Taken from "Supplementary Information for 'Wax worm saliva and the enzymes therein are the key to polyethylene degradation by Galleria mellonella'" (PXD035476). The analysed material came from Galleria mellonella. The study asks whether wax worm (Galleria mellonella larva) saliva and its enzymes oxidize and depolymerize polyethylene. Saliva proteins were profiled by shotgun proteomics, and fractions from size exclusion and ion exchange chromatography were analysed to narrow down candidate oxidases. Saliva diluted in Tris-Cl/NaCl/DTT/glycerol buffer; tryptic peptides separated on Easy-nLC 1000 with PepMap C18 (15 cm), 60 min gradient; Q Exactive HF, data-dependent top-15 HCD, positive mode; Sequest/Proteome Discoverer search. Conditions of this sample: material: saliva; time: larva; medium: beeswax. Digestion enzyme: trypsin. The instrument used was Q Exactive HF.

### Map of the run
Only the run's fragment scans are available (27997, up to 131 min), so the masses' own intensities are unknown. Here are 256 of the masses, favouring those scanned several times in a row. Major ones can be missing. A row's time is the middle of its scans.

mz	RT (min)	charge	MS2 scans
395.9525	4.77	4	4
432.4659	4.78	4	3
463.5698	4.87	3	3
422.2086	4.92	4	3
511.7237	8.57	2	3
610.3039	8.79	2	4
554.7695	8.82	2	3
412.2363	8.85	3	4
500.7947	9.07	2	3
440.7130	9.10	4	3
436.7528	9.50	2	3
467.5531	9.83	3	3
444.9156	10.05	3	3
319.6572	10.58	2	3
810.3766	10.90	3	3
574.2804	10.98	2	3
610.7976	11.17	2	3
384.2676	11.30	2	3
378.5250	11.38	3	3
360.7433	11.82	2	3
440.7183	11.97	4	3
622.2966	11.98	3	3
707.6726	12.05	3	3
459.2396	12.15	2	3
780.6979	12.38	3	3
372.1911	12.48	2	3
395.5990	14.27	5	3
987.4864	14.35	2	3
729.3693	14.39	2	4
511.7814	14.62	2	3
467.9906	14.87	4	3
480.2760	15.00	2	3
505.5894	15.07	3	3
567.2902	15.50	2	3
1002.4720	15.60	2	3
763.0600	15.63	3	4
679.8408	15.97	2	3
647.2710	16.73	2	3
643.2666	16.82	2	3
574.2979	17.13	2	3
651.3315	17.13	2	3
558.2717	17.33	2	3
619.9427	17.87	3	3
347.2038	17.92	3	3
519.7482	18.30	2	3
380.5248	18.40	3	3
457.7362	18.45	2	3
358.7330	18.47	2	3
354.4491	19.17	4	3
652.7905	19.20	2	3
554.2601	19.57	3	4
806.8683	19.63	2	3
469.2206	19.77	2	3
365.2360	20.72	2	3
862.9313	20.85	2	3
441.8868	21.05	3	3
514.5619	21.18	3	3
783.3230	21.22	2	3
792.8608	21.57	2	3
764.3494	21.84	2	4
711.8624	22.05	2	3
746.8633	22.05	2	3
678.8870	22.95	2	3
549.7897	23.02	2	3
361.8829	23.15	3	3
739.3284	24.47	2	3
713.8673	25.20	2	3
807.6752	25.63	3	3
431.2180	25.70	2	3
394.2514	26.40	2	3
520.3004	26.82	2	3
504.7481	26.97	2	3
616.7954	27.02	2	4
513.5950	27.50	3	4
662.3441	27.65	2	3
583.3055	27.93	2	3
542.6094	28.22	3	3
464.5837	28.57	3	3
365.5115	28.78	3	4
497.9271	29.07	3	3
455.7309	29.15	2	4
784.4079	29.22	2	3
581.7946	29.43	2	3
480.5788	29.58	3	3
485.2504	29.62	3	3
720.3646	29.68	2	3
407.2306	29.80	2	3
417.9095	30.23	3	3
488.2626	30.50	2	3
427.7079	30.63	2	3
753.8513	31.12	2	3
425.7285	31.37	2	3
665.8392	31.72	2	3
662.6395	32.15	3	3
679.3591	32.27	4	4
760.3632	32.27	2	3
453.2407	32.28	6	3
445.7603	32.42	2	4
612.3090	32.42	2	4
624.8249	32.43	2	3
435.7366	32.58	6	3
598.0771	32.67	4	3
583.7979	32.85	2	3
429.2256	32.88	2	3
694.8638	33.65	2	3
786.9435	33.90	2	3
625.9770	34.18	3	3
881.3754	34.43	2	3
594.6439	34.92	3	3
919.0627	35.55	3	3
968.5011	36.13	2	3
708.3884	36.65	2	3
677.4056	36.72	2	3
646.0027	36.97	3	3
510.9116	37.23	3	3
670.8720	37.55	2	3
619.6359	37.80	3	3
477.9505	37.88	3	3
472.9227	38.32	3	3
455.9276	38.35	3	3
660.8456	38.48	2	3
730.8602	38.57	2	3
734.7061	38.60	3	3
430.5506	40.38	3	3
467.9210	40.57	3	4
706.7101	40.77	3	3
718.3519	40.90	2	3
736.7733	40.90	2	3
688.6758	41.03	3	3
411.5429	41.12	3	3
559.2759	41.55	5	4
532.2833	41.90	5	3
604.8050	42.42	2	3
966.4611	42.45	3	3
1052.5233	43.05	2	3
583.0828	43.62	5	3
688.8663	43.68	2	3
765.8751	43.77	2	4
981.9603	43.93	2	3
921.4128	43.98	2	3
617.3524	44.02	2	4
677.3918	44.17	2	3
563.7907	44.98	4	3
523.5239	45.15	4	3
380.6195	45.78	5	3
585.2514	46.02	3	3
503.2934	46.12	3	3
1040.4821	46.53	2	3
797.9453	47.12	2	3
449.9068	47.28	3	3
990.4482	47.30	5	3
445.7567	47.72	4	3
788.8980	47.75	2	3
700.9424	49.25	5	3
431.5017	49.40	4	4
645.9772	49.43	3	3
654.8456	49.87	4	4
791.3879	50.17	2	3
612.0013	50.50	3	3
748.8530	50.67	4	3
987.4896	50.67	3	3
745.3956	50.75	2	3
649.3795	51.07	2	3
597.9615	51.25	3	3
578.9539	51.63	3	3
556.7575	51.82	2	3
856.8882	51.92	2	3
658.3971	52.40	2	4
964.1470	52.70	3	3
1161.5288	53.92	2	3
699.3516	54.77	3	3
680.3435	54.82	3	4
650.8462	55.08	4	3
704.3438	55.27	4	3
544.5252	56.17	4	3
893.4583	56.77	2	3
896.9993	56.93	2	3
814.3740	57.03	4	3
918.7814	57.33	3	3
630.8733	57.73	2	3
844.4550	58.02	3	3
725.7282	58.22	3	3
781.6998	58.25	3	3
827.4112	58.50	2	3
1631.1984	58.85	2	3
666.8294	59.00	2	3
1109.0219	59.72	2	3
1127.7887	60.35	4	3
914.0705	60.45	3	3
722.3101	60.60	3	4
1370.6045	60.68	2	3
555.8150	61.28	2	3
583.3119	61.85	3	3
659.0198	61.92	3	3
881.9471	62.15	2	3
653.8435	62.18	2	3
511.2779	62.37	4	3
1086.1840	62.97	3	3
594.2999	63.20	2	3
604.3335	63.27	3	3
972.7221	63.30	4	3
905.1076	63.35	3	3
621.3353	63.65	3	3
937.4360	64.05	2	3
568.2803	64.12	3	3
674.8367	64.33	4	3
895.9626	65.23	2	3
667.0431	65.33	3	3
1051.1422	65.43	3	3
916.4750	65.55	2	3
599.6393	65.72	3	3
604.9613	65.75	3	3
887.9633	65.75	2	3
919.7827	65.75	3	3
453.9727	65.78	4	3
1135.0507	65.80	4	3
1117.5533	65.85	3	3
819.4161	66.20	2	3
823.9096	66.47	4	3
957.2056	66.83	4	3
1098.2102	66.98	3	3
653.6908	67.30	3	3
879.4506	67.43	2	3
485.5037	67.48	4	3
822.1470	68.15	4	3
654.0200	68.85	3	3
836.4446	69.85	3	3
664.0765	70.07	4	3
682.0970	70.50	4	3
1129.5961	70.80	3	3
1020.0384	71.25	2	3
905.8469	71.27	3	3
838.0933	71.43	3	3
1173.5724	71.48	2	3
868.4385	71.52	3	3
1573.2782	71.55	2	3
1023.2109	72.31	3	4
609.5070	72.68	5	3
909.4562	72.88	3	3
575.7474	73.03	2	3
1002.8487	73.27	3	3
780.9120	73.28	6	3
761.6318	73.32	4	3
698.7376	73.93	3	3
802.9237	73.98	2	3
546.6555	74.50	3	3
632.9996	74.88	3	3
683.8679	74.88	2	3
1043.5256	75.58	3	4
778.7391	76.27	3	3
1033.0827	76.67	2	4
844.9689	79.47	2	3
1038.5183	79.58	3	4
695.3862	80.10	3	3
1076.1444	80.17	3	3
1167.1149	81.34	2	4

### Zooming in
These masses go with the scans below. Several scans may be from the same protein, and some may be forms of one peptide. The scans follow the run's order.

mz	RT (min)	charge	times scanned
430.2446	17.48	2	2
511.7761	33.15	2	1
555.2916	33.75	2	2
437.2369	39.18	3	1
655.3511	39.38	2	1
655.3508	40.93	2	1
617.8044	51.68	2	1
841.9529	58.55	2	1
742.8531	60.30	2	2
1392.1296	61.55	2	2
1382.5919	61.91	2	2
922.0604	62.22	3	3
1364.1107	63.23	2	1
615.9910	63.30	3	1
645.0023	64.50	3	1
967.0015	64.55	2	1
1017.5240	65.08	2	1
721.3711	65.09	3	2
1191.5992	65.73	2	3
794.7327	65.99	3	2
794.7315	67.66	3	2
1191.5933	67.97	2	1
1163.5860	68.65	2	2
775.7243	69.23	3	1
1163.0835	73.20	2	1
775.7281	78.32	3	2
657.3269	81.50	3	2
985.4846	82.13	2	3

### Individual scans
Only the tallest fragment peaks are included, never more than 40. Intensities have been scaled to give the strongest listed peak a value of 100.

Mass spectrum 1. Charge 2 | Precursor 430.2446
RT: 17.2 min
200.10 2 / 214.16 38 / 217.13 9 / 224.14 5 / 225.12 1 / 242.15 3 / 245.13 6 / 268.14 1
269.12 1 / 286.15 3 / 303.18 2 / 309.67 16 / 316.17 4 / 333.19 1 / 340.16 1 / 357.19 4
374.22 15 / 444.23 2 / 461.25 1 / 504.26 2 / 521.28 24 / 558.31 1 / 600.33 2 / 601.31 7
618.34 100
Explained peaks: 303.18 y(2), 374.22 y(3), 521.28 y(4), 618.34 y(5), 309.67 y(5)^2, 242.15 b(2), 286.15 y(2)-NH3, 357.19 y(3)-NH3, 504.26 y(4)-NH3, 601.31 y(5)-NH3, 224.14 b(2)-H2O, 225.12 b(2)-NH3, 214.16 a(2), 200.10 int. AQ, 217.13 int. PF-CO, 245.13 int. PF, 316.17 int. PFA, 444.23 int. PFAQ
Best candidate: QIPFAQR
Conf.: about even
Runners-up: QLPFAQR, about even
Protein: Arylphorin (LOC113516268, Q24995)

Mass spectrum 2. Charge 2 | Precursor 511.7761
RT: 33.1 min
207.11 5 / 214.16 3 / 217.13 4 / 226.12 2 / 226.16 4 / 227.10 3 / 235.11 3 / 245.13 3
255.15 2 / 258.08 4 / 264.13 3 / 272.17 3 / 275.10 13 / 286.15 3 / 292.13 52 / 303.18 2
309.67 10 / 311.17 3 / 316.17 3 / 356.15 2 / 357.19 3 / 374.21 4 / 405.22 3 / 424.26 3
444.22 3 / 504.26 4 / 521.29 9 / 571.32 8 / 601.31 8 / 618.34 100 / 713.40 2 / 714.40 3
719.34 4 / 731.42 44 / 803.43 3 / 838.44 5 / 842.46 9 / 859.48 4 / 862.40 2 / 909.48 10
Explained peaks: 303.18 y(2), 374.21 y(3), 521.29 y(4), 618.34 y(5), 309.67 y(5)^2, 731.42 y(6), 859.48 y(7), 292.13 b(2), 405.22 b(3), 286.15 y(2)-NH3, 357.19 y(3)-NH3, 504.26 y(4)-NH3, 601.31 y(5)-NH3, 714.40 y(6)-NH3, 842.46 y(7)-NH3, 275.10 b(2)-NH3, 264.13 a(2), 217.13 int. PF-CO, 245.13 int. PF, 316.17 int. PFA, 444.22 int. PFAQ
Best candidate: YQLPFAQR
Conf.: almost certain
Runners-up: none
Protein: Arylphorin (LOC113516268, Q24995)

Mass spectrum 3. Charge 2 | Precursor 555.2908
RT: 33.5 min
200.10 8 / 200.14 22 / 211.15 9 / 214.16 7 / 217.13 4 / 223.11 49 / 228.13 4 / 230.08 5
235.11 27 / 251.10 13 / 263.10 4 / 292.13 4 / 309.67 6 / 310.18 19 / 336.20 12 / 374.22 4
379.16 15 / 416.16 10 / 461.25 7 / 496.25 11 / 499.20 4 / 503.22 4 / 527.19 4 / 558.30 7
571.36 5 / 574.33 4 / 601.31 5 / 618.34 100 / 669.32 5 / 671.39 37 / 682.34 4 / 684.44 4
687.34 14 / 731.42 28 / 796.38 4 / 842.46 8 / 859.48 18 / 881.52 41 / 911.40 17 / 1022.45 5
Compared with scan 2, the neutral mass is about 87.03 Da heavier. Recurring here: scan 2's y(3), y(5), y(5)^2, y(6) and y(7). Shifted by that mass: that scan's b(2) to 379.16 (b(3) here).
Explained peaks: 374.22 y(3), 618.34 y(5), 309.67 y(5)^2, 731.42 y(6), 859.48 y(7), 251.10 b(2), 379.16 b(3), 601.31 y(5)-NH3, 842.46 y(7)-NH3, 223.11 a(2), 200.10 int. AQ, 211.15 int. LP, 292.13 int. YQ
Best candidate: SYQLPFAQR
Conf.: almost certain
Runners-up: none
Protein: Arylphorin (LOC113516268, Q24995)

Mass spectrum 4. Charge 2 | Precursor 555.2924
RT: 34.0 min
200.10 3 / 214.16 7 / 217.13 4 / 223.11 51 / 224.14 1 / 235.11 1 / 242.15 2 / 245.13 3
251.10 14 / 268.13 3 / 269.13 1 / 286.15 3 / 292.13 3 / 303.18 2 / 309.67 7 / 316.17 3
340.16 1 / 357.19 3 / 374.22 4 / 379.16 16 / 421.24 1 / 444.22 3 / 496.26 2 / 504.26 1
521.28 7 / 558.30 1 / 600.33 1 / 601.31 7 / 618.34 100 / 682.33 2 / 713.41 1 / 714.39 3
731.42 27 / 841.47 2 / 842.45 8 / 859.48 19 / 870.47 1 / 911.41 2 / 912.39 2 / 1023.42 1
Same precursor as scan 3. Shared peaks include scan 3's b(2), b(3), y(3), y(5), y(5)^2, y(6) and y(7).
Explained peaks: 303.18 y(2), 374.22 y(3), 521.28 y(4), 618.34 y(5), 309.67 y(5)^2, 731.42 y(6), 859.48 y(7), 251.10 b(2), 379.16 b(3), 286.15 y(2)-NH3, 357.19 y(3)-NH3, 504.26 y(4)-NH3, 601.31 y(5)-NH3, 714.39 y(6)-NH3, 842.45 y(7)-NH3, 223.11 a(2), 200.10 int. AQ, 214.16 int. QL-CO, 217.13 int. PF-CO, 242.15 int. QL, 245.13 int. PF, 292.13 int. YQ, 316.17 int. PFA, 444.22 int. PFAQ
Best candidate: SYQLPFAQR
Conf.: almost certain
Runners-up: none
Protein: Arylphorin (LOC113516268, Q24995)

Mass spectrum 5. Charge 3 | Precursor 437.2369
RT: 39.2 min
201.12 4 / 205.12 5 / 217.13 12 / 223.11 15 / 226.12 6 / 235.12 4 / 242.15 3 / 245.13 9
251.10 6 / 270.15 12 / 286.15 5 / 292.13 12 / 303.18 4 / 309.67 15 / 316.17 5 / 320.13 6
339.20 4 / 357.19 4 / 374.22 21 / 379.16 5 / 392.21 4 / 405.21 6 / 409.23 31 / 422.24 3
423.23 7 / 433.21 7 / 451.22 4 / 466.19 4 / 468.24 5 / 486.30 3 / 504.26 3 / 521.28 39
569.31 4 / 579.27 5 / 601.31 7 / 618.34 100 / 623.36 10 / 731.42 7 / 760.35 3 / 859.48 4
Against scan 4, this peptide measures about 200.12 Da heavier. The peaks in common include scan 4's y(2), y(3), y(4), y(5), y(5)^2, y(6) and y(7). Shifted by that mass: that scan's b(2) to 451.22 (b(4) here), b(3) to 579.27 (b(5) here).
Explained peaks: 303.18 y(2), 374.22 y(3), 521.28 y(4), 618.34 y(5), 309.67 y(5)^2, 731.42 y(6), 859.48 y(7), 201.12 b(2), 451.22 b(4), 579.27 b(5), 286.15 y(2)-NH3, 357.19 y(3)-NH3, 504.26 y(4)-NH3, 601.31 y(5)-NH3, 270.15 b(3)-H2O, 433.21 b(4)-H2O, 423.23 a(4), 217.13 int. PF-CO, 223.11 int. SY-CO, 242.15 int. QL, 245.13 int. PF, 251.10 int. SY, 292.13 int. YQ, 316.17 int. PFA, 339.20 int. QLP, 379.16 int. SYQ, 405.21 int. YQL, 466.19 int. SSYQ
Best candidate: LSSYQLPFAQR
Conf.: almost certain
Runners-up: none
Protein: Arylphorin (LOC113516268, Q24995)

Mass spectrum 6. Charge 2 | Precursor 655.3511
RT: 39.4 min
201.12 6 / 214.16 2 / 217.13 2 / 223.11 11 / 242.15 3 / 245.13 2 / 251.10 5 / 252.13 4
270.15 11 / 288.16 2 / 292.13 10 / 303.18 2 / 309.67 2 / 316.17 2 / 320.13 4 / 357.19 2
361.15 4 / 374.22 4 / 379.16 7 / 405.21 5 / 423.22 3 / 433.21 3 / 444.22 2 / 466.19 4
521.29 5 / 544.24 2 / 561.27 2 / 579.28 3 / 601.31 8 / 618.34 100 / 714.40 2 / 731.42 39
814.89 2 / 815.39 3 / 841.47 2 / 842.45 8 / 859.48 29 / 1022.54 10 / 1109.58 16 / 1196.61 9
The same neutral mass as scan 5, in a different charge state and at about the same time. Recurring here: that scan's b(5), y(2), y(3), y(4), y(5), y(5)^2, y(6) and y(7).
Explained peaks: 303.18 y(2), 374.22 y(3), 521.29 y(4), 618.34 y(5), 309.67 y(5)^2, 731.42 y(6), 859.48 y(7), 1022.54 y(8), 1109.58 y(9), 1196.61 y(10), 201.12 b(2), 288.16 b(3), 579.28 b(5), 357.19 y(3)-NH3, 601.31 y(5)-NH3, 714.40 y(6)-NH3, 842.45 y(7)-NH3, 270.15 b(3)-H2O, 433.21 b(4)-H2O, 561.27 b(5)-H2O, 214.16 int. QL-CO, 217.13 int. PF-CO, 223.11 int. SY-CO, 242.15 int. QL, 245.13 int. PF, 251.10 int. SY, 292.13 int. YQ, 316.17 int. PFA, 361.15 int. SYQ-H2O, 379.16 int. SYQ, 405.21 int. YQL, 444.22 int. PFAQ, 466.19 int. SSYQ
Best candidate: LSSYQLPFAQR
Conf.: almost certain
Runners-up: none
Protein: Arylphorin (LOC113516268, Q24995)

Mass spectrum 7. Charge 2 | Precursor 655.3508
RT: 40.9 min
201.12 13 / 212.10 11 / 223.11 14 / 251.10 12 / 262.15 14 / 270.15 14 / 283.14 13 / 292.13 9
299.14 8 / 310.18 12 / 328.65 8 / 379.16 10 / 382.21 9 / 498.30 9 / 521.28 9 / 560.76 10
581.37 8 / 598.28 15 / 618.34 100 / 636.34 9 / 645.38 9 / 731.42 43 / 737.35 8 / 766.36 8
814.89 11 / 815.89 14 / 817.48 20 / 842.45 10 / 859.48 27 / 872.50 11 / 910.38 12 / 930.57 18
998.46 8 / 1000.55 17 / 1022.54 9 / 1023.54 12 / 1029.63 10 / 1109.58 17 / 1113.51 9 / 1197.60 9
The same precursor as scan 6, but 2 min later. The peaks in common include scan 6's b(2), y(4), y(5), y(6), y(7), y(8) and y(9).
Explained peaks: 521.28 y(4), 618.34 y(5), 731.42 y(6), 859.48 y(7), 1022.54 y(8), 1109.58 y(9), 201.12 b(2), 842.45 y(7)-NH3, 270.15 b(3)-H2O, 223.11 int. SY-CO, 251.10 int. SY, 292.13 int. YQ, 379.16 int. SYQ
Best candidate: LSSYQLPFAQR
Conf.: almost certain
Runners-up: none
Protein: Arylphorin (LOC113516268, Q24995)

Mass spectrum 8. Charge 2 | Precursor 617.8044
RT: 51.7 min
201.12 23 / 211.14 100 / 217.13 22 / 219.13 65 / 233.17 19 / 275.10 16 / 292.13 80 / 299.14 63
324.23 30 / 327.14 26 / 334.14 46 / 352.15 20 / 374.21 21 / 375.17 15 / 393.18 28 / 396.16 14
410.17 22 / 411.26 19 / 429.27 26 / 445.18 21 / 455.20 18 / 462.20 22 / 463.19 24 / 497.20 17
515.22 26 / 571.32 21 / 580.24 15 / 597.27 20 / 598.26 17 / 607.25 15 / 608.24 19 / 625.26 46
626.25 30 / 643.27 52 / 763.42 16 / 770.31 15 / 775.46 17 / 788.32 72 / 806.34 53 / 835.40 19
Explained peaks: 219.13 y(2), 429.27 y(4), 292.13 b(2), 393.18 b(3), 643.27 b(5), 806.34 b(6), 201.12 y(2)-H2O, 411.26 y(4)-H2O, 275.10 b(2)-NH3, 375.17 b(3)-H2O, 462.20 b(4)-H2O, 463.19 b(4)-NH3, 625.26 b(5)-H2O, 788.32 b(6)-H2O, 211.14 int. PL, 299.14 int. YY-CO, 324.23 int. PLL, 327.14 int. YY, 334.14 int. TSY-H2O, 352.15 int. TSY, 374.21 int. YPL, 515.22 int. TSYY
Best candidate: YQTSYYPLLS
Conf.: almost certain
Runners-up: none
Protein: Arylphorin (LOC113516268, Q24995)

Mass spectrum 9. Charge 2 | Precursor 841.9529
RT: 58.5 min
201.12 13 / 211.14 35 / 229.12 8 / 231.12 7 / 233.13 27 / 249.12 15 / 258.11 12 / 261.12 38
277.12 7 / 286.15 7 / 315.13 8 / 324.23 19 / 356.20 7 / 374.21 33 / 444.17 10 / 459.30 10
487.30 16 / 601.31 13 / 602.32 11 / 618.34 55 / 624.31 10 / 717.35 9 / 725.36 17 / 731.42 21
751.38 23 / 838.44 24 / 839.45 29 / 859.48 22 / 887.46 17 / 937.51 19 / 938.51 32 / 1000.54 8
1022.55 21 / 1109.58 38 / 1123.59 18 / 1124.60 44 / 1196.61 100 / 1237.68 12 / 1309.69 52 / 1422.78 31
Compared with scan 5, this peptide measures about 373.20 Da heavier. The peaks in common include scan 5's y(5), y(6) and y(7).
Explained peaks: 618.34 y(5), 731.42 y(6), 859.48 y(7), 1022.55 y(8), 1109.58 y(9), 1196.61 y(10), 1422.78 y(12), 261.12 b(2), 374.21 b(3), 487.30 b(4), 1309.69 b(11), 286.15 y(2)-NH3, 601.31 y(5)-NH3, 356.20 b(3)-H2O, 233.13 a(2), 459.30 a(4), 201.12 int. LS, 211.14 int. PL, 324.23 int. PLL
Best candidate: YPLLSSYQLPFAQR
Conf.: almost certain
Runners-up: none
Protein: Arylphorin (LOC113516268, Q24995)

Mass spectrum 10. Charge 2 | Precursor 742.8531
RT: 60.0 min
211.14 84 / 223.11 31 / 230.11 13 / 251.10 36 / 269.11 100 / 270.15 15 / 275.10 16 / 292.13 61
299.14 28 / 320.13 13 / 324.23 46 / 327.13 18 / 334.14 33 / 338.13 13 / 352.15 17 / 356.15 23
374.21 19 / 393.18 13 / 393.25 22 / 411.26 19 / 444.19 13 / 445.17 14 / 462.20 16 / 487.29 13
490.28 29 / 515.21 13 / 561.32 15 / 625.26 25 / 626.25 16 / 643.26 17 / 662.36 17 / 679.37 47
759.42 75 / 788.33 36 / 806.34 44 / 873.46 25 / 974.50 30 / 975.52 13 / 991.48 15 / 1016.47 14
Relative to scan 8, the neutral mass is about 250.10 Da heavier. The peaks in common include that scan's b(2), b(3) and b(6). Shifted by that mass: scan 8's y(4) to 679.37 (y(6) here).
Explained peaks: 269.11 y(2), 356.15 y(3), 679.37 y(6), 292.13 b(2), 393.18 b(3), 806.34 b(6), 1016.47 b(8), 251.10 y(2)-H2O, 338.13 y(3)-H2O, 275.10 b(2)-NH3, 462.20 b(4)-H2O, 625.26 b(5)-H2O, 626.25 b(5)-NH3, 788.33 b(6)-H2O, 211.14 int. PL, 230.11 int. QT, 299.14 int. YY-CO, 324.23 int. PLL, 327.13 int. YY, 334.14 int. TSY-H2O, 352.15 int. TSY, 374.21 int. YPL, 411.26 int. PLLS, 487.29 int. YPLL, 515.21 int. TSYY
Best candidate: YQTSYYPLLSSY
Conf.: almost certain
Runners-up: none
Protein: Arylphorin (LOC113516268, Q24995)

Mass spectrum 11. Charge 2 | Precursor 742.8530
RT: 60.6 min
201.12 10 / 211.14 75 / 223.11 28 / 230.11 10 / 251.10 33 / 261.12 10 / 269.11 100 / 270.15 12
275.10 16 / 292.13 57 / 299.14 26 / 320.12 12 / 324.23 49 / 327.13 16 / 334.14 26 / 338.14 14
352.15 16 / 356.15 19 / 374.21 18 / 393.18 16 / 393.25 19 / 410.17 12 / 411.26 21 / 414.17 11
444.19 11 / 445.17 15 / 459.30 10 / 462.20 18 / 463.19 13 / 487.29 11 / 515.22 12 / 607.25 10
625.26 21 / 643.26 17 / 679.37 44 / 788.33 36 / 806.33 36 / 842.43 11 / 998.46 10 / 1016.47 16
Same precursor as scan 10. Recurring here: that scan's b(2), b(3), b(6), b(8), y(2), y(3) and y(6).
Explained peaks: 269.11 y(2), 356.15 y(3), 679.37 y(6), 842.43 y(7), 292.13 b(2), 393.18 b(3), 806.33 b(6), 1016.47 b(8), 251.10 y(2)-H2O, 338.14 y(3)-H2O, 275.10 b(2)-NH3, 462.20 b(4)-H2O, 463.19 b(4)-NH3, 625.26 b(5)-H2O, 788.33 b(6)-H2O, 998.46 b(8)-H2O, 201.12 int. LS, 211.14 int. PL, 230.11 int. QT, 261.12 int. YP, 299.14 int. YY-CO, 324.23 int. PLL, 327.13 int. YY, 334.14 int. TSY-H2O, 352.15 int. TSY, 374.21 int. YPL, 411.26 int. PLLS, 414.17 int. SYY, 487.29 int. YPLL, 515.22 int. TSYY
Best candidate: YQTSYYPLLSSY
Conf.: almost certain
Runners-up: none
Protein: Arylphorin (LOC113516268, Q24995)

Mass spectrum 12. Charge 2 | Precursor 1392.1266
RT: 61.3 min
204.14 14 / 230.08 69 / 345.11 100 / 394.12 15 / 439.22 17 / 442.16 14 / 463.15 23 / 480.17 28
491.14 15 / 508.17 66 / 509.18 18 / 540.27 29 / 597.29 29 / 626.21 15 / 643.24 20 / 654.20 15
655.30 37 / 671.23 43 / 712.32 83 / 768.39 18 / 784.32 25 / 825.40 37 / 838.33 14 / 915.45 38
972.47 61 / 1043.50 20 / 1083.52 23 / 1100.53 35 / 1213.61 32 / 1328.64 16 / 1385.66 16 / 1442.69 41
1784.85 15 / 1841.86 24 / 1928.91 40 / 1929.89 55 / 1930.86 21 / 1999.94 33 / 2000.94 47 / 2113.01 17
Explained peaks: 439.22 y(3), 540.27 y(4), 712.32 y(5), 825.40 y(6), 972.47 y(7), 1100.53 y(8), 1213.61 y(9), 1328.64 y(10), 1442.69 y(11), 1784.85 y(14), 1841.86 y(15), 1928.91 y(16), 1999.94 y(17), 2113.01 y(18), 230.08 b(2), 345.11 b(3), 508.17 b(4), 671.23 b(5), 784.32 b(6), 491.14 b(4)-NH3, 654.20 b(5)-NH3, 838.33 b(7)-NH3, 480.17 a(4), 643.24 a(5), 394.12 int. DDY, 442.16 int. DYY, 2000.94 y(17) isotope
Best candidate: NDDYYLASGDNINDIQFID[Carbamidomethyl]TYEK
Conf.: more likely than not
Runners-up: NDDYYLASGDNINDIQFIDTYEK[Carbamidomethyl], less likely
Protein: Arylphorin (LOC113516268, Q24995), if the peptide is right

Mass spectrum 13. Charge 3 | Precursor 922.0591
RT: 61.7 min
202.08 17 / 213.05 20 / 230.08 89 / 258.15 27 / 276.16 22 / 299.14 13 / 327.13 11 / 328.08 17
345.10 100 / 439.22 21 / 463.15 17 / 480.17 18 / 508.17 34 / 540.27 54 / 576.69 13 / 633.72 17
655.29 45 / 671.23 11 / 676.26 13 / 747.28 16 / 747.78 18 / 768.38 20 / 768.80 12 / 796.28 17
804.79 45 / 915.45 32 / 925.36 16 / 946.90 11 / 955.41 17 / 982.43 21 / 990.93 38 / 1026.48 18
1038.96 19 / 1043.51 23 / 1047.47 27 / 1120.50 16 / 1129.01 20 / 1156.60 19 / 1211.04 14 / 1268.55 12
Explained peaks: 276.16 y(2), 439.22 y(3), 540.27 y(4), 655.29 y(5), 768.38 y(6), 915.45 y(7), 1043.51 y(8), 1156.60 y(9), 955.41 y(16)^2, 990.93 y(17)^2, 1047.47 y(18)^2, 1129.01 y(19)^2, 230.08 b(2), 345.10 b(3), 508.17 b(4), 671.23 b(5), 258.15 y(2)-H2O, 1026.48 y(8)-NH3, 946.90 y(16)-NH3^2, 982.43 y(17)-NH3^2, 1038.96 y(18)-NH3^2, 1120.50 y(19)-NH3^2, 213.05 b(2)-NH3, 328.08 b(3)-NH3, 925.36 b(8)-NH3, 202.08 a(2), 480.17 a(4), 299.14 int. YY-CO, 327.13 int. YY
Best candidate: NDDYYLASGDNINDIQFIDTYEK with a calcium ion in place of two protons (+37.947 Da); the site is not settled
Conf.: highly likely
Runners-up: none
Protein: Arylphorin (LOC113516268, Q24995)

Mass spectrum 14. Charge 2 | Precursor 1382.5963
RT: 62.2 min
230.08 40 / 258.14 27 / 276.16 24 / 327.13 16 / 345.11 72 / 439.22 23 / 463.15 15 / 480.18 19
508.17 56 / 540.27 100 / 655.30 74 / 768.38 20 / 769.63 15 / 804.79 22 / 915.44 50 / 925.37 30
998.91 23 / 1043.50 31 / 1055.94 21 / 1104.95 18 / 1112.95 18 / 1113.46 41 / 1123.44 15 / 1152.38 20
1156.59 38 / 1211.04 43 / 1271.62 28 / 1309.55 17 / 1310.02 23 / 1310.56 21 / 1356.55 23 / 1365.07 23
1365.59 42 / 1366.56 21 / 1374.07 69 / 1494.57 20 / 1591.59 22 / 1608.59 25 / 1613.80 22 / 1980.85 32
Same neutral mass as scan 13, in a different charge state and at about the same time. A modification may sit on another residue here, which would move the fragments between the two sites. Shared peaks include that scan's y(2), y(3), y(4), y(5), y(6), y(7), y(8) and y(9).
Explained peaks: 276.16 y(2), 439.22 y(3), 540.27 y(4), 655.30 y(5), 768.38 y(6), 915.44 y(7), 1043.50 y(8), 1156.59 y(9), 1271.62 y(10), 1980.85 y(17), 230.08 b(2), 345.11 b(3), 508.17 b(4), 1152.38 b(10), 1608.59 b(14), 258.14 y(2)-H2O, 925.37 b(8)-NH3, 1374.07 p-NH3^2, 327.13 int. YY
Best candidate: NDDYYLASGDNINDIQFIDTYEK + a potassium ion in place of a proton (+37.956 Da) (site open)
Conf.: highly likely
Runners-up: none
Protein: Arylphorin (LOC113516268, Q24995)

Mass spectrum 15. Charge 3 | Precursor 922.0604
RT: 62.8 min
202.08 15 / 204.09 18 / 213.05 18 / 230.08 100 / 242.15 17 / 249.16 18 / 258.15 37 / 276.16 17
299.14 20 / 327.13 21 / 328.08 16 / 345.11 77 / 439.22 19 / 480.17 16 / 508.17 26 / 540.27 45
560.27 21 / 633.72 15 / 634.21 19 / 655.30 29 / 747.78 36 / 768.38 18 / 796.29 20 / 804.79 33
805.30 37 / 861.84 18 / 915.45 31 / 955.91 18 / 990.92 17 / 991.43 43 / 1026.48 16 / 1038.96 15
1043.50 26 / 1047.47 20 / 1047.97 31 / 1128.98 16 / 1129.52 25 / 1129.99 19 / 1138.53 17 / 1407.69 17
Same precursor as scan 13. Shared peaks include scan 13's y(4), y(5), y(6), y(7), y(8), y(17)^2, y(18)^2 and y(19)^2.
Explained peaks: 276.16 y(2), 439.22 y(3), 540.27 y(4), 655.30 y(5), 768.38 y(6), 915.45 y(7), 1043.50 y(8), 990.92 y(17)^2, 1047.47 y(18)^2, 1128.98 y(19)^2, 230.08 b(2), 345.11 b(3), 508.17 b(4), 258.15 y(2)-H2O, 1026.48 y(8)-NH3, 1038.96 y(18)-NH3^2, 213.05 b(2)-NH3, 328.08 b(3)-NH3, 202.08 a(2), 480.17 a(4), 242.15 int. IQ, 299.14 int. YY-CO, 327.13 int. YY, 1047.97 y(18)^2 isotope
Best candidate: NDDYYLASGDNINDIQFIDTYEK and a calcium ion in place of two protons (+37.947 Da), position not fixed by the fragments
Conf.: highly likely
Runners-up: none
Protein: Arylphorin (LOC113516268, Q24995)

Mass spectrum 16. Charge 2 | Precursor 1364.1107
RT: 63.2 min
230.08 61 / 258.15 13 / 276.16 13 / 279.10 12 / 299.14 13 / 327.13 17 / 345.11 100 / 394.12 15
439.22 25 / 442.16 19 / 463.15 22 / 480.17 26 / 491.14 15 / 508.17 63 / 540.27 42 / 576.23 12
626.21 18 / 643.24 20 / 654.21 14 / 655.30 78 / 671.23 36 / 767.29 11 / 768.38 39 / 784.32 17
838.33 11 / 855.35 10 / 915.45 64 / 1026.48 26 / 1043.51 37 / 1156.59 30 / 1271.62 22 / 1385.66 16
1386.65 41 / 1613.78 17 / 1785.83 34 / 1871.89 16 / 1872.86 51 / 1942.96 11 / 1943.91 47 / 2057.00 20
Against scan 13, the neutral mass is about 36.95 Da lighter. Recurring here: scan 13's y(2), y(3), y(4), y(5), y(6), y(7), y(8) and y(9).
Explained peaks: 276.16 y(2), 439.22 y(3), 540.27 y(4), 655.30 y(5), 768.38 y(6), 915.45 y(7), 1043.51 y(8), 1156.59 y(9), 1271.62 y(10), 1386.65 y(11), 1613.78 y(13), 1785.83 y(15), 1872.86 y(16), 1943.91 y(17), 2057.00 y(18), 230.08 b(2), 345.11 b(3), 508.17 b(4), 671.23 b(5), 784.32 b(6), 855.35 b(7), 258.15 y(2)-H2O, 1026.48 y(8)-NH3, 491.14 b(4)-NH3, 654.21 b(5)-NH3, 767.29 b(6)-NH3, 838.33 b(7)-NH3, 480.17 a(4), 643.24 a(5), 279.10 int. DY, 299.14 int. YY-CO, 327.13 int. YY, 394.12 int. DDY, 442.16 int. DYY
Best candidate: NDDYYLASGDNIN[Deamidated]DIQFIDTYEK
Conf.: about even
Runners-up: NDDYYLASGDN[Deamidated]INDIQFIDTYEK, about even
Protein: Arylphorin (LOC113516268, Q24995)

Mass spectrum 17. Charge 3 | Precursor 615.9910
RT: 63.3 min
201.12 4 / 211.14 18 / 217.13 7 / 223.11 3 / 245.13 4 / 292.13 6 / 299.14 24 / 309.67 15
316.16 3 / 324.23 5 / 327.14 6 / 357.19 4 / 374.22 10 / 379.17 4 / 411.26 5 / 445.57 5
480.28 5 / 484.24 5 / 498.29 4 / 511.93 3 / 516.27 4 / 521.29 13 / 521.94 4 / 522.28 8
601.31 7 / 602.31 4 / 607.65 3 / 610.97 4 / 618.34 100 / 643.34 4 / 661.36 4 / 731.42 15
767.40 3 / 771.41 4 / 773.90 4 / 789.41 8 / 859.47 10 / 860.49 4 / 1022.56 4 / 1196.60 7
Compared with scan 9, the neutral mass is about 163.06 Da heavier. Shared peaks include scan 9's y(5), y(6), y(7), y(8) and y(10).
Explained peaks: 374.22 y(3), 521.29 y(4), 618.34 y(5), 309.67 y(5)^2, 731.42 y(6), 859.47 y(7), 1022.56 y(8), 1196.60 y(10), 327.14 b(2), 357.19 y(3)-NH3, 601.31 y(5)-NH3, 299.14 a(2), 201.12 int. LS, 211.14 int. PL, 217.13 int. PF-CO, 245.13 int. PF, 292.13 int. YQ, 316.16 int. PFA, 324.23 int. PLL, 379.17 int. SYQ, 411.26 int. PLLS, 498.29 int. PLLSS, 661.36 int. PLLSSY
Best candidate: YYPLLSSYQLPFAQR
Conf.: almost certain
Runners-up: none
Protein: Arylphorin (LOC113516268, Q24995)

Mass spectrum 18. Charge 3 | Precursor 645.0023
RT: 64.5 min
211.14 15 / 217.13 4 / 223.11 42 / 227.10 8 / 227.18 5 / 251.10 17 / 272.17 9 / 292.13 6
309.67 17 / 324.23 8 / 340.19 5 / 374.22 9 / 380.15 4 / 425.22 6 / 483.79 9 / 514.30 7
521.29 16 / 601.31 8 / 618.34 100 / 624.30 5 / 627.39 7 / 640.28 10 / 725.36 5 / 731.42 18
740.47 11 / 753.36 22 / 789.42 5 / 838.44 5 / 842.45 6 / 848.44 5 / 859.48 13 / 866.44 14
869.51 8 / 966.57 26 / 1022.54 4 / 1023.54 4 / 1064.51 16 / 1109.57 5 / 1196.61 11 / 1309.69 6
Compared with scan 17, the neutral mass is about 87.03 Da heavier. Shared peaks include that scan's y(3), y(4), y(5), y(5)^2, y(6), y(7), y(8) and y(10).
Explained peaks: 374.22 y(3), 521.29 y(4), 618.34 y(5), 309.67 y(5)^2, 731.42 y(6), 859.48 y(7), 1022.54 y(8), 1109.57 y(9), 1196.61 y(10), 1309.69 y(11), 251.10 b(2), 624.30 b(5), 601.31 y(5)-NH3, 842.45 y(7)-NH3, 223.11 a(2), 211.14 int. PL, 227.18 int. LL, 292.13 int. YQ, 324.23 int. PLL, 1023.54 y(8) isotope
Best candidate: SYYPLLSSYQLPFAQR
Conf.: almost certain
Runners-up: none
Protein: Arylphorin (LOC113516268, Q24995)

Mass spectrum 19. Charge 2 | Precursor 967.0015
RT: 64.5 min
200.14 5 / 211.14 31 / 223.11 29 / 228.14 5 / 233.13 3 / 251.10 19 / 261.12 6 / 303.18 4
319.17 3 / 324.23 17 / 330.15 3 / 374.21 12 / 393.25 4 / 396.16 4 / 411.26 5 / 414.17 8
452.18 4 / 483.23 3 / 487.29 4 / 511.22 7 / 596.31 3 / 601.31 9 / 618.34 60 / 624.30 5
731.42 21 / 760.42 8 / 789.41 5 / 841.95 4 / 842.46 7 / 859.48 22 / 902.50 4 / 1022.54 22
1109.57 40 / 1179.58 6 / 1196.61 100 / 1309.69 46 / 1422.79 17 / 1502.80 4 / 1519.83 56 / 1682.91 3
Same neutral mass as scan 18, in a different charge state and at about the same time. Shared peaks include that scan's y(3), y(5), y(6), y(7), y(8), y(9), y(10) and y(11).
Explained peaks: 303.18 y(2), 374.21 y(3), 618.34 y(5), 731.42 y(6), 859.48 y(7), 1022.54 y(8), 1109.57 y(9), 1196.61 y(10), 1309.69 y(11), 1422.79 y(12), 1519.83 y(13), 760.42 y(13)^2, 1682.91 y(14), 841.95 y(14)^2, 251.10 b(2), 414.17 b(3), 511.22 b(4), 624.30 b(5), 601.31 y(5)-NH3, 842.46 y(7)-NH3, 1179.58 y(10)-NH3, 1502.80 y(13)-NH3, 396.16 b(3)-H2O, 223.11 a(2), 596.31 a(5), 211.14 int. PL, 233.13 int. YP-CO, 261.12 int. YP, 324.23 int. PLL, 411.26 int. PLLS, 487.29 int. YPLL
Best candidate: SYYPLLSSYQLPFAQR
Conf.: almost certain
Runners-up: none
Protein: Arylphorin (LOC113516268, Q24995)

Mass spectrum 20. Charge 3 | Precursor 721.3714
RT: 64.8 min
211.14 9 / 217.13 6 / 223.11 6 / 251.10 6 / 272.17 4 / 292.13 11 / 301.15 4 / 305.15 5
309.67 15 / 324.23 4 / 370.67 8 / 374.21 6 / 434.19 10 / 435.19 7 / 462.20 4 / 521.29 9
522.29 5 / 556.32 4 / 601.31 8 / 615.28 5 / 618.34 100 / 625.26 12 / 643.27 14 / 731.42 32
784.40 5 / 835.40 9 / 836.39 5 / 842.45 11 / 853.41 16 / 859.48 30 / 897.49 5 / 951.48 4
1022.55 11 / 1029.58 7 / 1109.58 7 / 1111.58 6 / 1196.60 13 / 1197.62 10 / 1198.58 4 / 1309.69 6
Compared with scan 19, the neutral mass is about 229.10 Da heavier. Recurring here: scan 19's y(3), y(5), y(6), y(7), y(8), y(9), y(10) and y(11). Shifted by that mass: that scan's b(3) to 643.27 (b(5) here), b(5) to 853.41 (b(7) here).
Explained peaks: 374.21 y(3), 521.29 y(4), 618.34 y(5), 309.67 y(5)^2, 731.42 y(6), 859.48 y(7), 1022.55 y(8), 1109.58 y(9), 1196.60 y(10), 1309.69 y(11), 643.27 b(5), 853.41 b(7), 601.31 y(5)-NH3, 842.45 y(7)-NH3, 462.20 b(4)-H2O, 625.26 b(5)-H2O, 835.40 b(7)-H2O, 836.39 b(7)-NH3, 615.28 a(5), 211.14 int. PL, 223.11 int. SY-CO, 251.10 int. SY, 292.13 int. YQ, 324.23 int. PLL
Best candidate: QTSYYPLLSSYQLPFAQR
Conf.: almost certain
Runners-up: none
Protein: Arylphorin (LOC113516268, Q24995)

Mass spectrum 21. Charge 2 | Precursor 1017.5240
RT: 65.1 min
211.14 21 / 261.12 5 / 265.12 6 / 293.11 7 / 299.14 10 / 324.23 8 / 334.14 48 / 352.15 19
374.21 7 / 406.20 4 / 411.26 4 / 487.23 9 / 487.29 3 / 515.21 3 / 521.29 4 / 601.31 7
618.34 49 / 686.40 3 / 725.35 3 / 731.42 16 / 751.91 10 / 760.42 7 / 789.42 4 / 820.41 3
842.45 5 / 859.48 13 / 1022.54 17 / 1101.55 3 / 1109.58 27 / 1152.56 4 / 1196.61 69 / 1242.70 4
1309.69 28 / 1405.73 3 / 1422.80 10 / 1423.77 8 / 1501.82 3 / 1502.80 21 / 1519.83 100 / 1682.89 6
Compared with scan 19, this peptide measures about 101.05 Da heavier. Shared peaks include that scan's y(7), y(8), y(9), y(10), y(11), y(13), y(13)^2 and y(14). Shifted by that mass: that scan's b(2) to 352.15 (b(3) here), b(3) to 515.21 (b(4) here), b(5) to 725.35 (b(6) here).
Explained peaks: 374.21 y(3), 521.29 y(4), 618.34 y(5), 731.42 y(6), 859.48 y(7), 1022.54 y(8), 1109.58 y(9), 1196.61 y(10), 1309.69 y(11), 1519.83 y(13), 760.42 y(13)^2, 1682.89 y(14), 352.15 b(3), 515.21 b(4), 725.35 b(6), 601.31 y(5)-NH3, 842.45 y(7)-NH3, 1501.82 y(13)-H2O, 1502.80 y(13)-NH3, 751.91 y(13)-NH3^2, 334.14 b(3)-H2O, 211.14 int. PL, 261.12 int. YP, 324.23 int. PLL, 411.26 int. PLLS, 487.29 int. YPLL
Best candidate: TSYYPLLSSYQLPFAQR
Conf.: almost certain
Runners-up: none
Protein: Arylphorin (LOC113516268, Q24995)

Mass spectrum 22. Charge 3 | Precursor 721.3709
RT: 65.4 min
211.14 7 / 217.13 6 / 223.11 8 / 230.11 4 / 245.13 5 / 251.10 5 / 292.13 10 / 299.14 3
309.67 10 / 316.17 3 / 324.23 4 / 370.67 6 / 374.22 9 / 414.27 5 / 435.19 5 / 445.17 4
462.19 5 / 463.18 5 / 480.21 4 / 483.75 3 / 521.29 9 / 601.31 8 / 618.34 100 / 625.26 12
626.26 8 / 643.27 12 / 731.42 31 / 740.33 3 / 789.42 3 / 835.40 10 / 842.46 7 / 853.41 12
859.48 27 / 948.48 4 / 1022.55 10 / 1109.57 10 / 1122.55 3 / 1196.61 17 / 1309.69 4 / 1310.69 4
Same precursor as scan 20. Recurring here: scan 20's y(5), y(5)^2, y(6), y(7), y(8), y(9), y(10) and y(11).
Explained peaks: 374.22 y(3), 521.29 y(4), 618.34 y(5), 309.67 y(5)^2, 731.42 y(6), 859.48 y(7), 1022.55 y(8), 1109.57 y(9), 1196.61 y(10), 1309.69 y(11), 230.11 b(2), 480.21 b(4), 643.27 b(5), 740.33 b(6), 853.41 b(7), 601.31 y(5)-NH3, 842.46 y(7)-NH3, 299.14 b(3)-H2O, 462.19 b(4)-H2O, 463.18 b(4)-NH3, 625.26 b(5)-H2O, 835.40 b(7)-H2O, 948.48 b(8)-H2O, 1122.55 b(10)-H2O, 211.14 int. PL, 217.13 int. PF-CO, 223.11 int. SY-CO, 245.13 int. PF, 251.10 int. SY, 292.13 int. YQ, 316.17 int. PFA, 324.23 int. PLL, 1310.69 y(11) isotope
Best candidate: QTSYYPLLSSYQLPFAQR
Conf.: almost certain
Runners-up: none
Protein: Arylphorin (LOC113516268, Q24995)

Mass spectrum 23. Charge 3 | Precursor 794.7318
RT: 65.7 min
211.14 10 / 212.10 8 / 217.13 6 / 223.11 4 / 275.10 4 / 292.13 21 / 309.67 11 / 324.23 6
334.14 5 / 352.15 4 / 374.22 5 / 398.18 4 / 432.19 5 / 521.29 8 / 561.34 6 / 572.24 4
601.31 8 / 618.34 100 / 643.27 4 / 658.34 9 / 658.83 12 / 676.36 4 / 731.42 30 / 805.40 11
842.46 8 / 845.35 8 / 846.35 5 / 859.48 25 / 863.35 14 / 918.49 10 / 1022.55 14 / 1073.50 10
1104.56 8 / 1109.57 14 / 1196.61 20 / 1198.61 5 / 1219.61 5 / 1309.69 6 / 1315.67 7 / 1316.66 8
Explained peaks: no ion series assigned
Best candidate: unknown

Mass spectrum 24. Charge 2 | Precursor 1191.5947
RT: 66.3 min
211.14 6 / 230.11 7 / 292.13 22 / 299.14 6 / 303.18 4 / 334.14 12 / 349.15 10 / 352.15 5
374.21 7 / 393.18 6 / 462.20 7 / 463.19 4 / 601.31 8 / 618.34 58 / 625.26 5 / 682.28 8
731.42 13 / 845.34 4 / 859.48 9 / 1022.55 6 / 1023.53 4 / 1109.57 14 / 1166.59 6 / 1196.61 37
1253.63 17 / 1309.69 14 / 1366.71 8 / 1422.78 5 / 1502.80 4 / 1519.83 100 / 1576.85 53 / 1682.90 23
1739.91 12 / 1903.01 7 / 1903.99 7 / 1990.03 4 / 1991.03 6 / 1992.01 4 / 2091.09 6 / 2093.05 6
Explained peaks: no ion series assigned
Best candidate: no peptide assigned

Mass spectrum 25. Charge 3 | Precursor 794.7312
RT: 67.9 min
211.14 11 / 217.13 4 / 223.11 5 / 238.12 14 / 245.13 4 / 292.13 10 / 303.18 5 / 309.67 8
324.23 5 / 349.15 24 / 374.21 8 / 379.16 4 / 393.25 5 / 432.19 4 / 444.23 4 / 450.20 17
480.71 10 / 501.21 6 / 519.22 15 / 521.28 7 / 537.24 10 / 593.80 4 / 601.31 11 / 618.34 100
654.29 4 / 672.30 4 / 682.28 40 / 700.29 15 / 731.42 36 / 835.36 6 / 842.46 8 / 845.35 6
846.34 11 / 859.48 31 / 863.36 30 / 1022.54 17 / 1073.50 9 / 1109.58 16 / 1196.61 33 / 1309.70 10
Compared with scan 20, this peptide measures about 220.08 Da heavier. Recurring here: scan 20's y(5), y(5)^2, y(6), y(7), y(8), y(9), y(10) and y(11). Moved by the same mass: that scan's b(5) to 863.36 (b(6) here), b(7) to 1073.50 (b(8) here).
Explained peaks: 303.18 y(2), 374.21 y(3), 521.28 y(4), 618.34 y(5), 309.67 y(5)^2, 731.42 y(6), 859.48 y(7), 1022.54 y(8), 1109.58 y(9), 1196.61 y(10), 1309.70 y(11), 349.15 b(2), 450.20 b(3), 537.24 b(4), 700.29 b(5), 863.36 b(6), 1073.50 b(8), 601.31 y(5)-NH3, 842.46 y(7)-NH3, 432.19 b(3)-H2O, 519.22 b(4)-H2O, 682.28 b(5)-H2O, 845.35 b(6)-H2O, 846.34 b(6)-NH3, 672.30 a(5), 835.36 a(6), 211.14 int. PL, 217.13 int. PF-CO, 245.13 int. PF, 292.13 int. YQ, 324.23 int. PLL, 379.16 int. SYQ, 444.23 int. PFAQ
Best candidate: [Carbamidomethyl]-YQTSYYPLLSSYQLPFAQR
Conf.: more likely than not
Runners-up: none
Protein: Arylphorin (LOC113516268, Q24995), if the peptide is right

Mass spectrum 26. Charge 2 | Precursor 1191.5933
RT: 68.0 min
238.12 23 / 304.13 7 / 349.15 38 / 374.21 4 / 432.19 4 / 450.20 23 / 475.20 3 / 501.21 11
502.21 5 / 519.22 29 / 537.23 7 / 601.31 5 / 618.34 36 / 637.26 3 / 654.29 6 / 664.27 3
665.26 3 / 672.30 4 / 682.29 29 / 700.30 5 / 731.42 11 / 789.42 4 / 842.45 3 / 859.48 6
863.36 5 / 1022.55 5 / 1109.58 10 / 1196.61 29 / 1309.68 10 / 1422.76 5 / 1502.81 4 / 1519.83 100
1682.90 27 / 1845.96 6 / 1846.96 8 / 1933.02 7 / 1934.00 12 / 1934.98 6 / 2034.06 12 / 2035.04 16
Relative to scan 20, the neutral mass is about 220.08 Da heavier. Recurring here: that scan's y(3), y(5), y(6), y(7), y(8), y(9), y(10) and y(11). Shifted by that mass: scan 20's b(5) to 863.36 (b(6) here).
Explained peaks: 374.21 y(3), 618.34 y(5), 731.42 y(6), 859.48 y(7), 1022.55 y(8), 1109.58 y(9), 1196.61 y(10), 1309.68 y(11), 1422.76 y(12), 1519.83 y(13), 1682.90 y(14), 1845.96 y(15), 1933.02 y(16), 2034.06 y(17), 349.15 b(2), 450.20 b(3), 537.23 b(4), 700.30 b(5), 863.36 b(6), 601.31 y(5)-NH3, 842.45 y(7)-NH3, 1502.81 y(13)-NH3, 432.19 b(3)-H2O, 519.22 b(4)-H2O, 682.29 b(5)-H2O, 672.30 a(5), 1846.96 y(15) isotope
Best candidate: [Carbamidomethyl]-YQTSYYPLLSSYQLPFAQR
Conf.: more likely than not
Runners-up: none
Protein: Arylphorin (LOC113516268, Q24995), if the peptide is right

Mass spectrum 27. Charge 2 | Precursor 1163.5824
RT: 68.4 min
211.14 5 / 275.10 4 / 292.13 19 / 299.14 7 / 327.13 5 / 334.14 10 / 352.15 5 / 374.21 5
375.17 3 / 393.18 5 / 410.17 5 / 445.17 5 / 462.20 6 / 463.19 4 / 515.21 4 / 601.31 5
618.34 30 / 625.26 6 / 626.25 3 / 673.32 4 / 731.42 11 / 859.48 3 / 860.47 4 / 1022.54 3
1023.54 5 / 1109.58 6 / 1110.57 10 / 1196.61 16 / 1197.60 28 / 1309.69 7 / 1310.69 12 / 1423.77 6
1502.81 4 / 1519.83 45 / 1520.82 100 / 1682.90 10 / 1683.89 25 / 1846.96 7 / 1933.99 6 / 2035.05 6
Compared with scan 20, this peptide measures about 164.06 Da heavier. Recurring here: that scan's y(5) and y(6). Moved by the same mass: that scan's y(7) to 1023.54 (y(8) here).
Explained peaks: 618.34 y(5), 731.42 y(6), 860.47 y(7), 1023.54 y(8), 1110.57 y(9), 1197.60 y(10), 1310.69 y(11), 1423.77 y(12), 1520.82 y(13), 1683.89 y(14), 1846.96 y(15), 1933.99 y(16), 2035.05 y(17), 292.13 b(2), 393.18 b(3), 601.31 y(5)-NH3, 1502.81 y(13)-H2O, 275.10 b(2)-NH3, 375.17 b(3)-H2O, 462.20 b(4)-H2O, 463.19 b(4)-NH3, 626.25 b(5)-NH3, 211.14 int. PL, 334.14 int. TSY-H2O, 352.15 int. TSY, 374.21 int. YPL
Best candidate: YQTSYYPLLSSYQ[Deamidated]LPFAQR
Conf.: almost certain
Runners-up: none
Protein: Arylphorin (LOC113516268, Q24995)

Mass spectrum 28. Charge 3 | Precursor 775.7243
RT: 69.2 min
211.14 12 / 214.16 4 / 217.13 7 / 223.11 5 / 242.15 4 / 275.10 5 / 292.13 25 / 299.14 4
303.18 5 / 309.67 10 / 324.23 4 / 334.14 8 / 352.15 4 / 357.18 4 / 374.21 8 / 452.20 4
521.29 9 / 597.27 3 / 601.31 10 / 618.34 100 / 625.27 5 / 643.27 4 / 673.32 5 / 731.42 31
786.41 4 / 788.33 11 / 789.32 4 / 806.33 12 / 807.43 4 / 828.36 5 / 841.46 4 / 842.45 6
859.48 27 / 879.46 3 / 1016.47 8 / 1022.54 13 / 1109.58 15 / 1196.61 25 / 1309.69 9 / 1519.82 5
Compared with scan 27, the neutral mass is about 1.00 Da lighter. Recurring here: scan 27's b(2), y(5) and y(6). Moved by the same mass: scan 27's y(7) to 859.48, y(8) to 1022.54, y(9) to 1109.58, y(10) to 1196.61, y(11) to 1309.69.
Explained peaks: 303.18 y(2), 374.21 y(3), 521.29 y(4), 618.34 y(5), 309.67 y(5)^2, 731.42 y(6), 859.48 y(7), 1022.54 y(8), 1109.58 y(9), 1196.61 y(10), 1309.69 y(11), 1519.82 y(13), 292.13 b(2), 643.27 b(5), 806.33 b(6), 1016.47 b(8), 601.31 y(5)-NH3, 842.45 y(7)-NH3, 275.10 b(2)-NH3, 625.27 b(5)-H2O, 788.33 b(6)-H2O, 789.32 b(6)-NH3, 211.14 int. PL, 214.16 int. QL-CO, 242.15 int. QL, 324.23 int. PLL, 334.14 int. TSY-H2O, 352.15 int. TSY
Best candidate: YQTSYYPLLSSYQLPFAQR
Conf.: almost certain
Runners-up: none
Protein: Arylphorin (LOC113516268, Q24995)

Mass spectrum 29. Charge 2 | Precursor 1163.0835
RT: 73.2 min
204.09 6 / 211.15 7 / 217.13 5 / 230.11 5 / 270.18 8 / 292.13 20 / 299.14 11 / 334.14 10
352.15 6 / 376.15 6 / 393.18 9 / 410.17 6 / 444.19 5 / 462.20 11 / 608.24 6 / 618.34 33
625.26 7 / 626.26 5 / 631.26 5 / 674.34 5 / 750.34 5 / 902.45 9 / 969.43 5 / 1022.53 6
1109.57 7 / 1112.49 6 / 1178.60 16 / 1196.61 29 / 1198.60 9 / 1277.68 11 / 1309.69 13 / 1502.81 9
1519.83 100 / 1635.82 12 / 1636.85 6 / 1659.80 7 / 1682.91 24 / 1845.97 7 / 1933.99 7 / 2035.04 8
The same neutral mass as scan 28, in a different charge state, but 4 min later. Recurring here: that scan's b(2), y(5), y(8), y(9), y(10), y(11) and y(13).
Explained peaks: 618.34 y(5), 1022.53 y(8), 1109.57 y(9), 1196.61 y(10), 1309.69 y(11), 1519.83 y(13), 1682.91 y(14), 1845.97 y(15), 292.13 b(2), 393.18 b(3), 1178.60 y(10)-H2O, 1502.81 y(13)-NH3, 376.15 b(3)-NH3, 462.20 b(4)-H2O, 625.26 b(5)-H2O, 626.26 b(5)-NH3, 1198.60 b(10)-H2O, 211.15 int. PL, 230.11 int. QT, 334.14 int. TSY-H2O, 352.15 int. TSY
Best candidate: YQTSYYPLLSSYQLPFAQR
Conf.: almost certain
Runners-up: none
Protein: Arylphorin (LOC113516268, Q24995)

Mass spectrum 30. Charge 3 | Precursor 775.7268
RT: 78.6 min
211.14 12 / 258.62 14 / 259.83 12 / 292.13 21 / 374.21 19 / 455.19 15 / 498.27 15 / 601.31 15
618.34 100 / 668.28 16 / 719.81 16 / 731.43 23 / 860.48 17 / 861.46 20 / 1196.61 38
Same neutral mass as scan 29, in a different charge state, but 5 min later. Shared peaks include scan 29's b(2), y(5) and y(10).
Explained peaks: 374.21 y(3), 618.34 y(5), 731.43 y(6), 1196.61 y(10), 292.13 b(2), 601.31 y(5)-NH3, 211.14 int. PL
Best candidate: YQTSYYPLLSSYQLPFAQR
Conf.: highly likely
Runners-up: none
Protein: Arylphorin (LOC113516268, Q24995)

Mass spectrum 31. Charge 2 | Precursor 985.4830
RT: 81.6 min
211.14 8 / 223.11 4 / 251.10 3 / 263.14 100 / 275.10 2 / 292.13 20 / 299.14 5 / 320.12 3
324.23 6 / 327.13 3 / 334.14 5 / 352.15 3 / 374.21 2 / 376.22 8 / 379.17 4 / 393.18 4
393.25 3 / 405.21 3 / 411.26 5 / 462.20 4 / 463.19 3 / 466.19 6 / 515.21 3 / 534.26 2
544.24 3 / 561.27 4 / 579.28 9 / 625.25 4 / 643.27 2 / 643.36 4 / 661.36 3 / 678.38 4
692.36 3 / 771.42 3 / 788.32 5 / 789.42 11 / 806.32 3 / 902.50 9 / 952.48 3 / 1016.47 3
Compared with scan 28, the neutral mass is about 355.20 Da lighter. Shared peaks include scan 28's b(2), b(5) and b(8). Moved by the same mass: scan 28's y(5) to 263.14 (y(2) here), y(6) to 376.22 (y(3) here).
Explained peaks: 263.14 y(2), 376.22 y(3), 292.13 b(2), 393.18 b(3), 643.27 b(5), 1016.47 b(8), 275.10 b(2)-NH3, 462.20 b(4)-H2O, 788.32 b(6)-H2O, 211.14 int. PL, 223.11 int. SY-CO, 251.10 int. SY, 299.14 int. YY-CO, 324.23 int. PLL, 327.13 int. YY, 334.14 int. TSY-H2O, 352.15 int. TSY, 374.21 int. YPL, 405.21 int. YQL, 411.26 int. PLLS, 466.19 int. SSYQ, 515.21 int. TSYY, 661.36 int. PLLSSY
Best candidate: YQTSYYPLLSSYQLPF
Conf.: highly likely
Runners-up: none
Protein: Arylphorin (LOC113516268, Q24995)

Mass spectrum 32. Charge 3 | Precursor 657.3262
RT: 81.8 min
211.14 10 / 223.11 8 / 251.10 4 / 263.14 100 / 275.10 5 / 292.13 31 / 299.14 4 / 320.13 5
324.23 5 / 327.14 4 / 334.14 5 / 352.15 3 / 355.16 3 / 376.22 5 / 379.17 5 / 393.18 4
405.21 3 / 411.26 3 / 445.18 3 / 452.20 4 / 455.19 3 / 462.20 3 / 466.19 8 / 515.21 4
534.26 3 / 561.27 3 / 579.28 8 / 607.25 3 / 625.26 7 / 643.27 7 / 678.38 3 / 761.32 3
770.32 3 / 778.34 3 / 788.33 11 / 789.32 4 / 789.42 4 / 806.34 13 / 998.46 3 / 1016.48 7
Same neutral mass as scan 31, in a different charge state and at about the same time. Shared peaks include scan 31's b(2), b(3), b(5), b(8), y(2) and y(3).
Explained peaks: 263.14 y(2), 376.22 y(3), 292.13 b(2), 393.18 b(3), 643.27 b(5), 806.34 b(6), 1016.48 b(8), 275.10 b(2)-NH3, 462.20 b(4)-H2O, 625.26 b(5)-H2O, 788.33 b(6)-H2O, 789.32 b(6)-NH3, 998.46 b(8)-H2O, 778.34 a(6), 211.14 int. PL, 223.11 int. SY-CO, 251.10 int. SY, 299.14 int. YY-CO, 324.23 int. PLL, 327.14 int. YY, 334.14 int. TSY-H2O, 352.15 int. TSY, 405.21 int. YQL, 411.26 int. PLLS, 466.19 int. SSYQ, 515.21 int. TSYY
Best candidate: YQTSYYPLLSSYQLPF
Conf.: highly likely
Runners-up: none
Protein: Arylphorin (LOC113516268, Q24995)

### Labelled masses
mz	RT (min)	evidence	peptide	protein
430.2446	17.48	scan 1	QIPFAQR (I or L uncertain)	LOC113516268
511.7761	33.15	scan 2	YQLPFAQR	LOC113516268
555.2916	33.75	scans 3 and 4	SYQLPFAQR	LOC113516268
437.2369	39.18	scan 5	LSSYQLPFAQR	LOC113516268
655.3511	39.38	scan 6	LSSYQLPFAQR	LOC113516268
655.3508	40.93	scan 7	LSSYQLPFAQR	LOC113516268
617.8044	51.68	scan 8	YQTSYYPLLS	LOC113516268
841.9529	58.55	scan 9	YPLLSSYQLPFAQR	LOC113516268
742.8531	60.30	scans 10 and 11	YQTSYYPLLSSY	LOC113516268
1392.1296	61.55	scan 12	NDDYYLASGDNINDIQFID[Carbamidomethyl]TYEK (uncertain)	LOC113516268, if the peptide is right
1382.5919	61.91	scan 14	NDDYYLASGDNINDIQFIDTYEK with a potassium ion in place of a proton (+37.956 Da); the site is not settled	LOC113516268
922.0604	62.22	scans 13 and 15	NDDYYLASGDNINDIQFIDTYEK with a calcium ion in place of two protons (+37.947 Da); the site is not settled	LOC113516268
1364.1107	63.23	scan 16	NDDYYLASGDNIN[Deamidated]DIQFIDTYEK (site uncertain)	LOC113516268
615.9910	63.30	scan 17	YYPLLSSYQLPFAQR	LOC113516268
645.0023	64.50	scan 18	SYYPLLSSYQLPFAQR	LOC113516268
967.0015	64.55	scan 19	SYYPLLSSYQLPFAQR	LOC113516268
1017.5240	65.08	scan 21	TSYYPLLSSYQLPFAQR	LOC113516268
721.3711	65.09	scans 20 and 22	QTSYYPLLSSYQLPFAQR	LOC113516268
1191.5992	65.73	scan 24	unknown	-
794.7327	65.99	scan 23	unknown	-
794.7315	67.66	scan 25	[Carbamidomethyl]-YQTSYYPLLSSYQLPFAQR (uncertain)	LOC113516268, if the peptide is right
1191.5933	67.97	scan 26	[Carbamidomethyl]-YQTSYYPLLSSYQLPFAQR (uncertain)	LOC113516268, if the peptide is right
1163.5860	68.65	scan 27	YQTSYYPLLSSYQ[Deamidated]LPFAQR	LOC113516268
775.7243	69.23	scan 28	YQTSYYPLLSSYQLPFAQR	LOC113516268
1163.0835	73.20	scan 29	YQTSYYPLLSSYQLPFAQR	LOC113516268
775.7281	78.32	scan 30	YQTSYYPLLSSYQLPFAQR	LOC113516268
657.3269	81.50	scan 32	YQTSYYPLLSSYQLPF	LOC113516268
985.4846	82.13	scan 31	YQTSYYPLLSSYQLPF	LOC113516268

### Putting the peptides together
- Scans 1, 2, 3, 4, 5, 6, 7, 8, 9, 10, 11, 13, 14, 15, 16, 17, 18, 19, 20, 21, 22, 27, 28, 29, 30, 31 and 32: 14 peptides of Arylphorin (LOC113516268, Q24995). These scans cover residues 298-339 of its 702 residues. Scans 12, 25 and 26 may belong here too.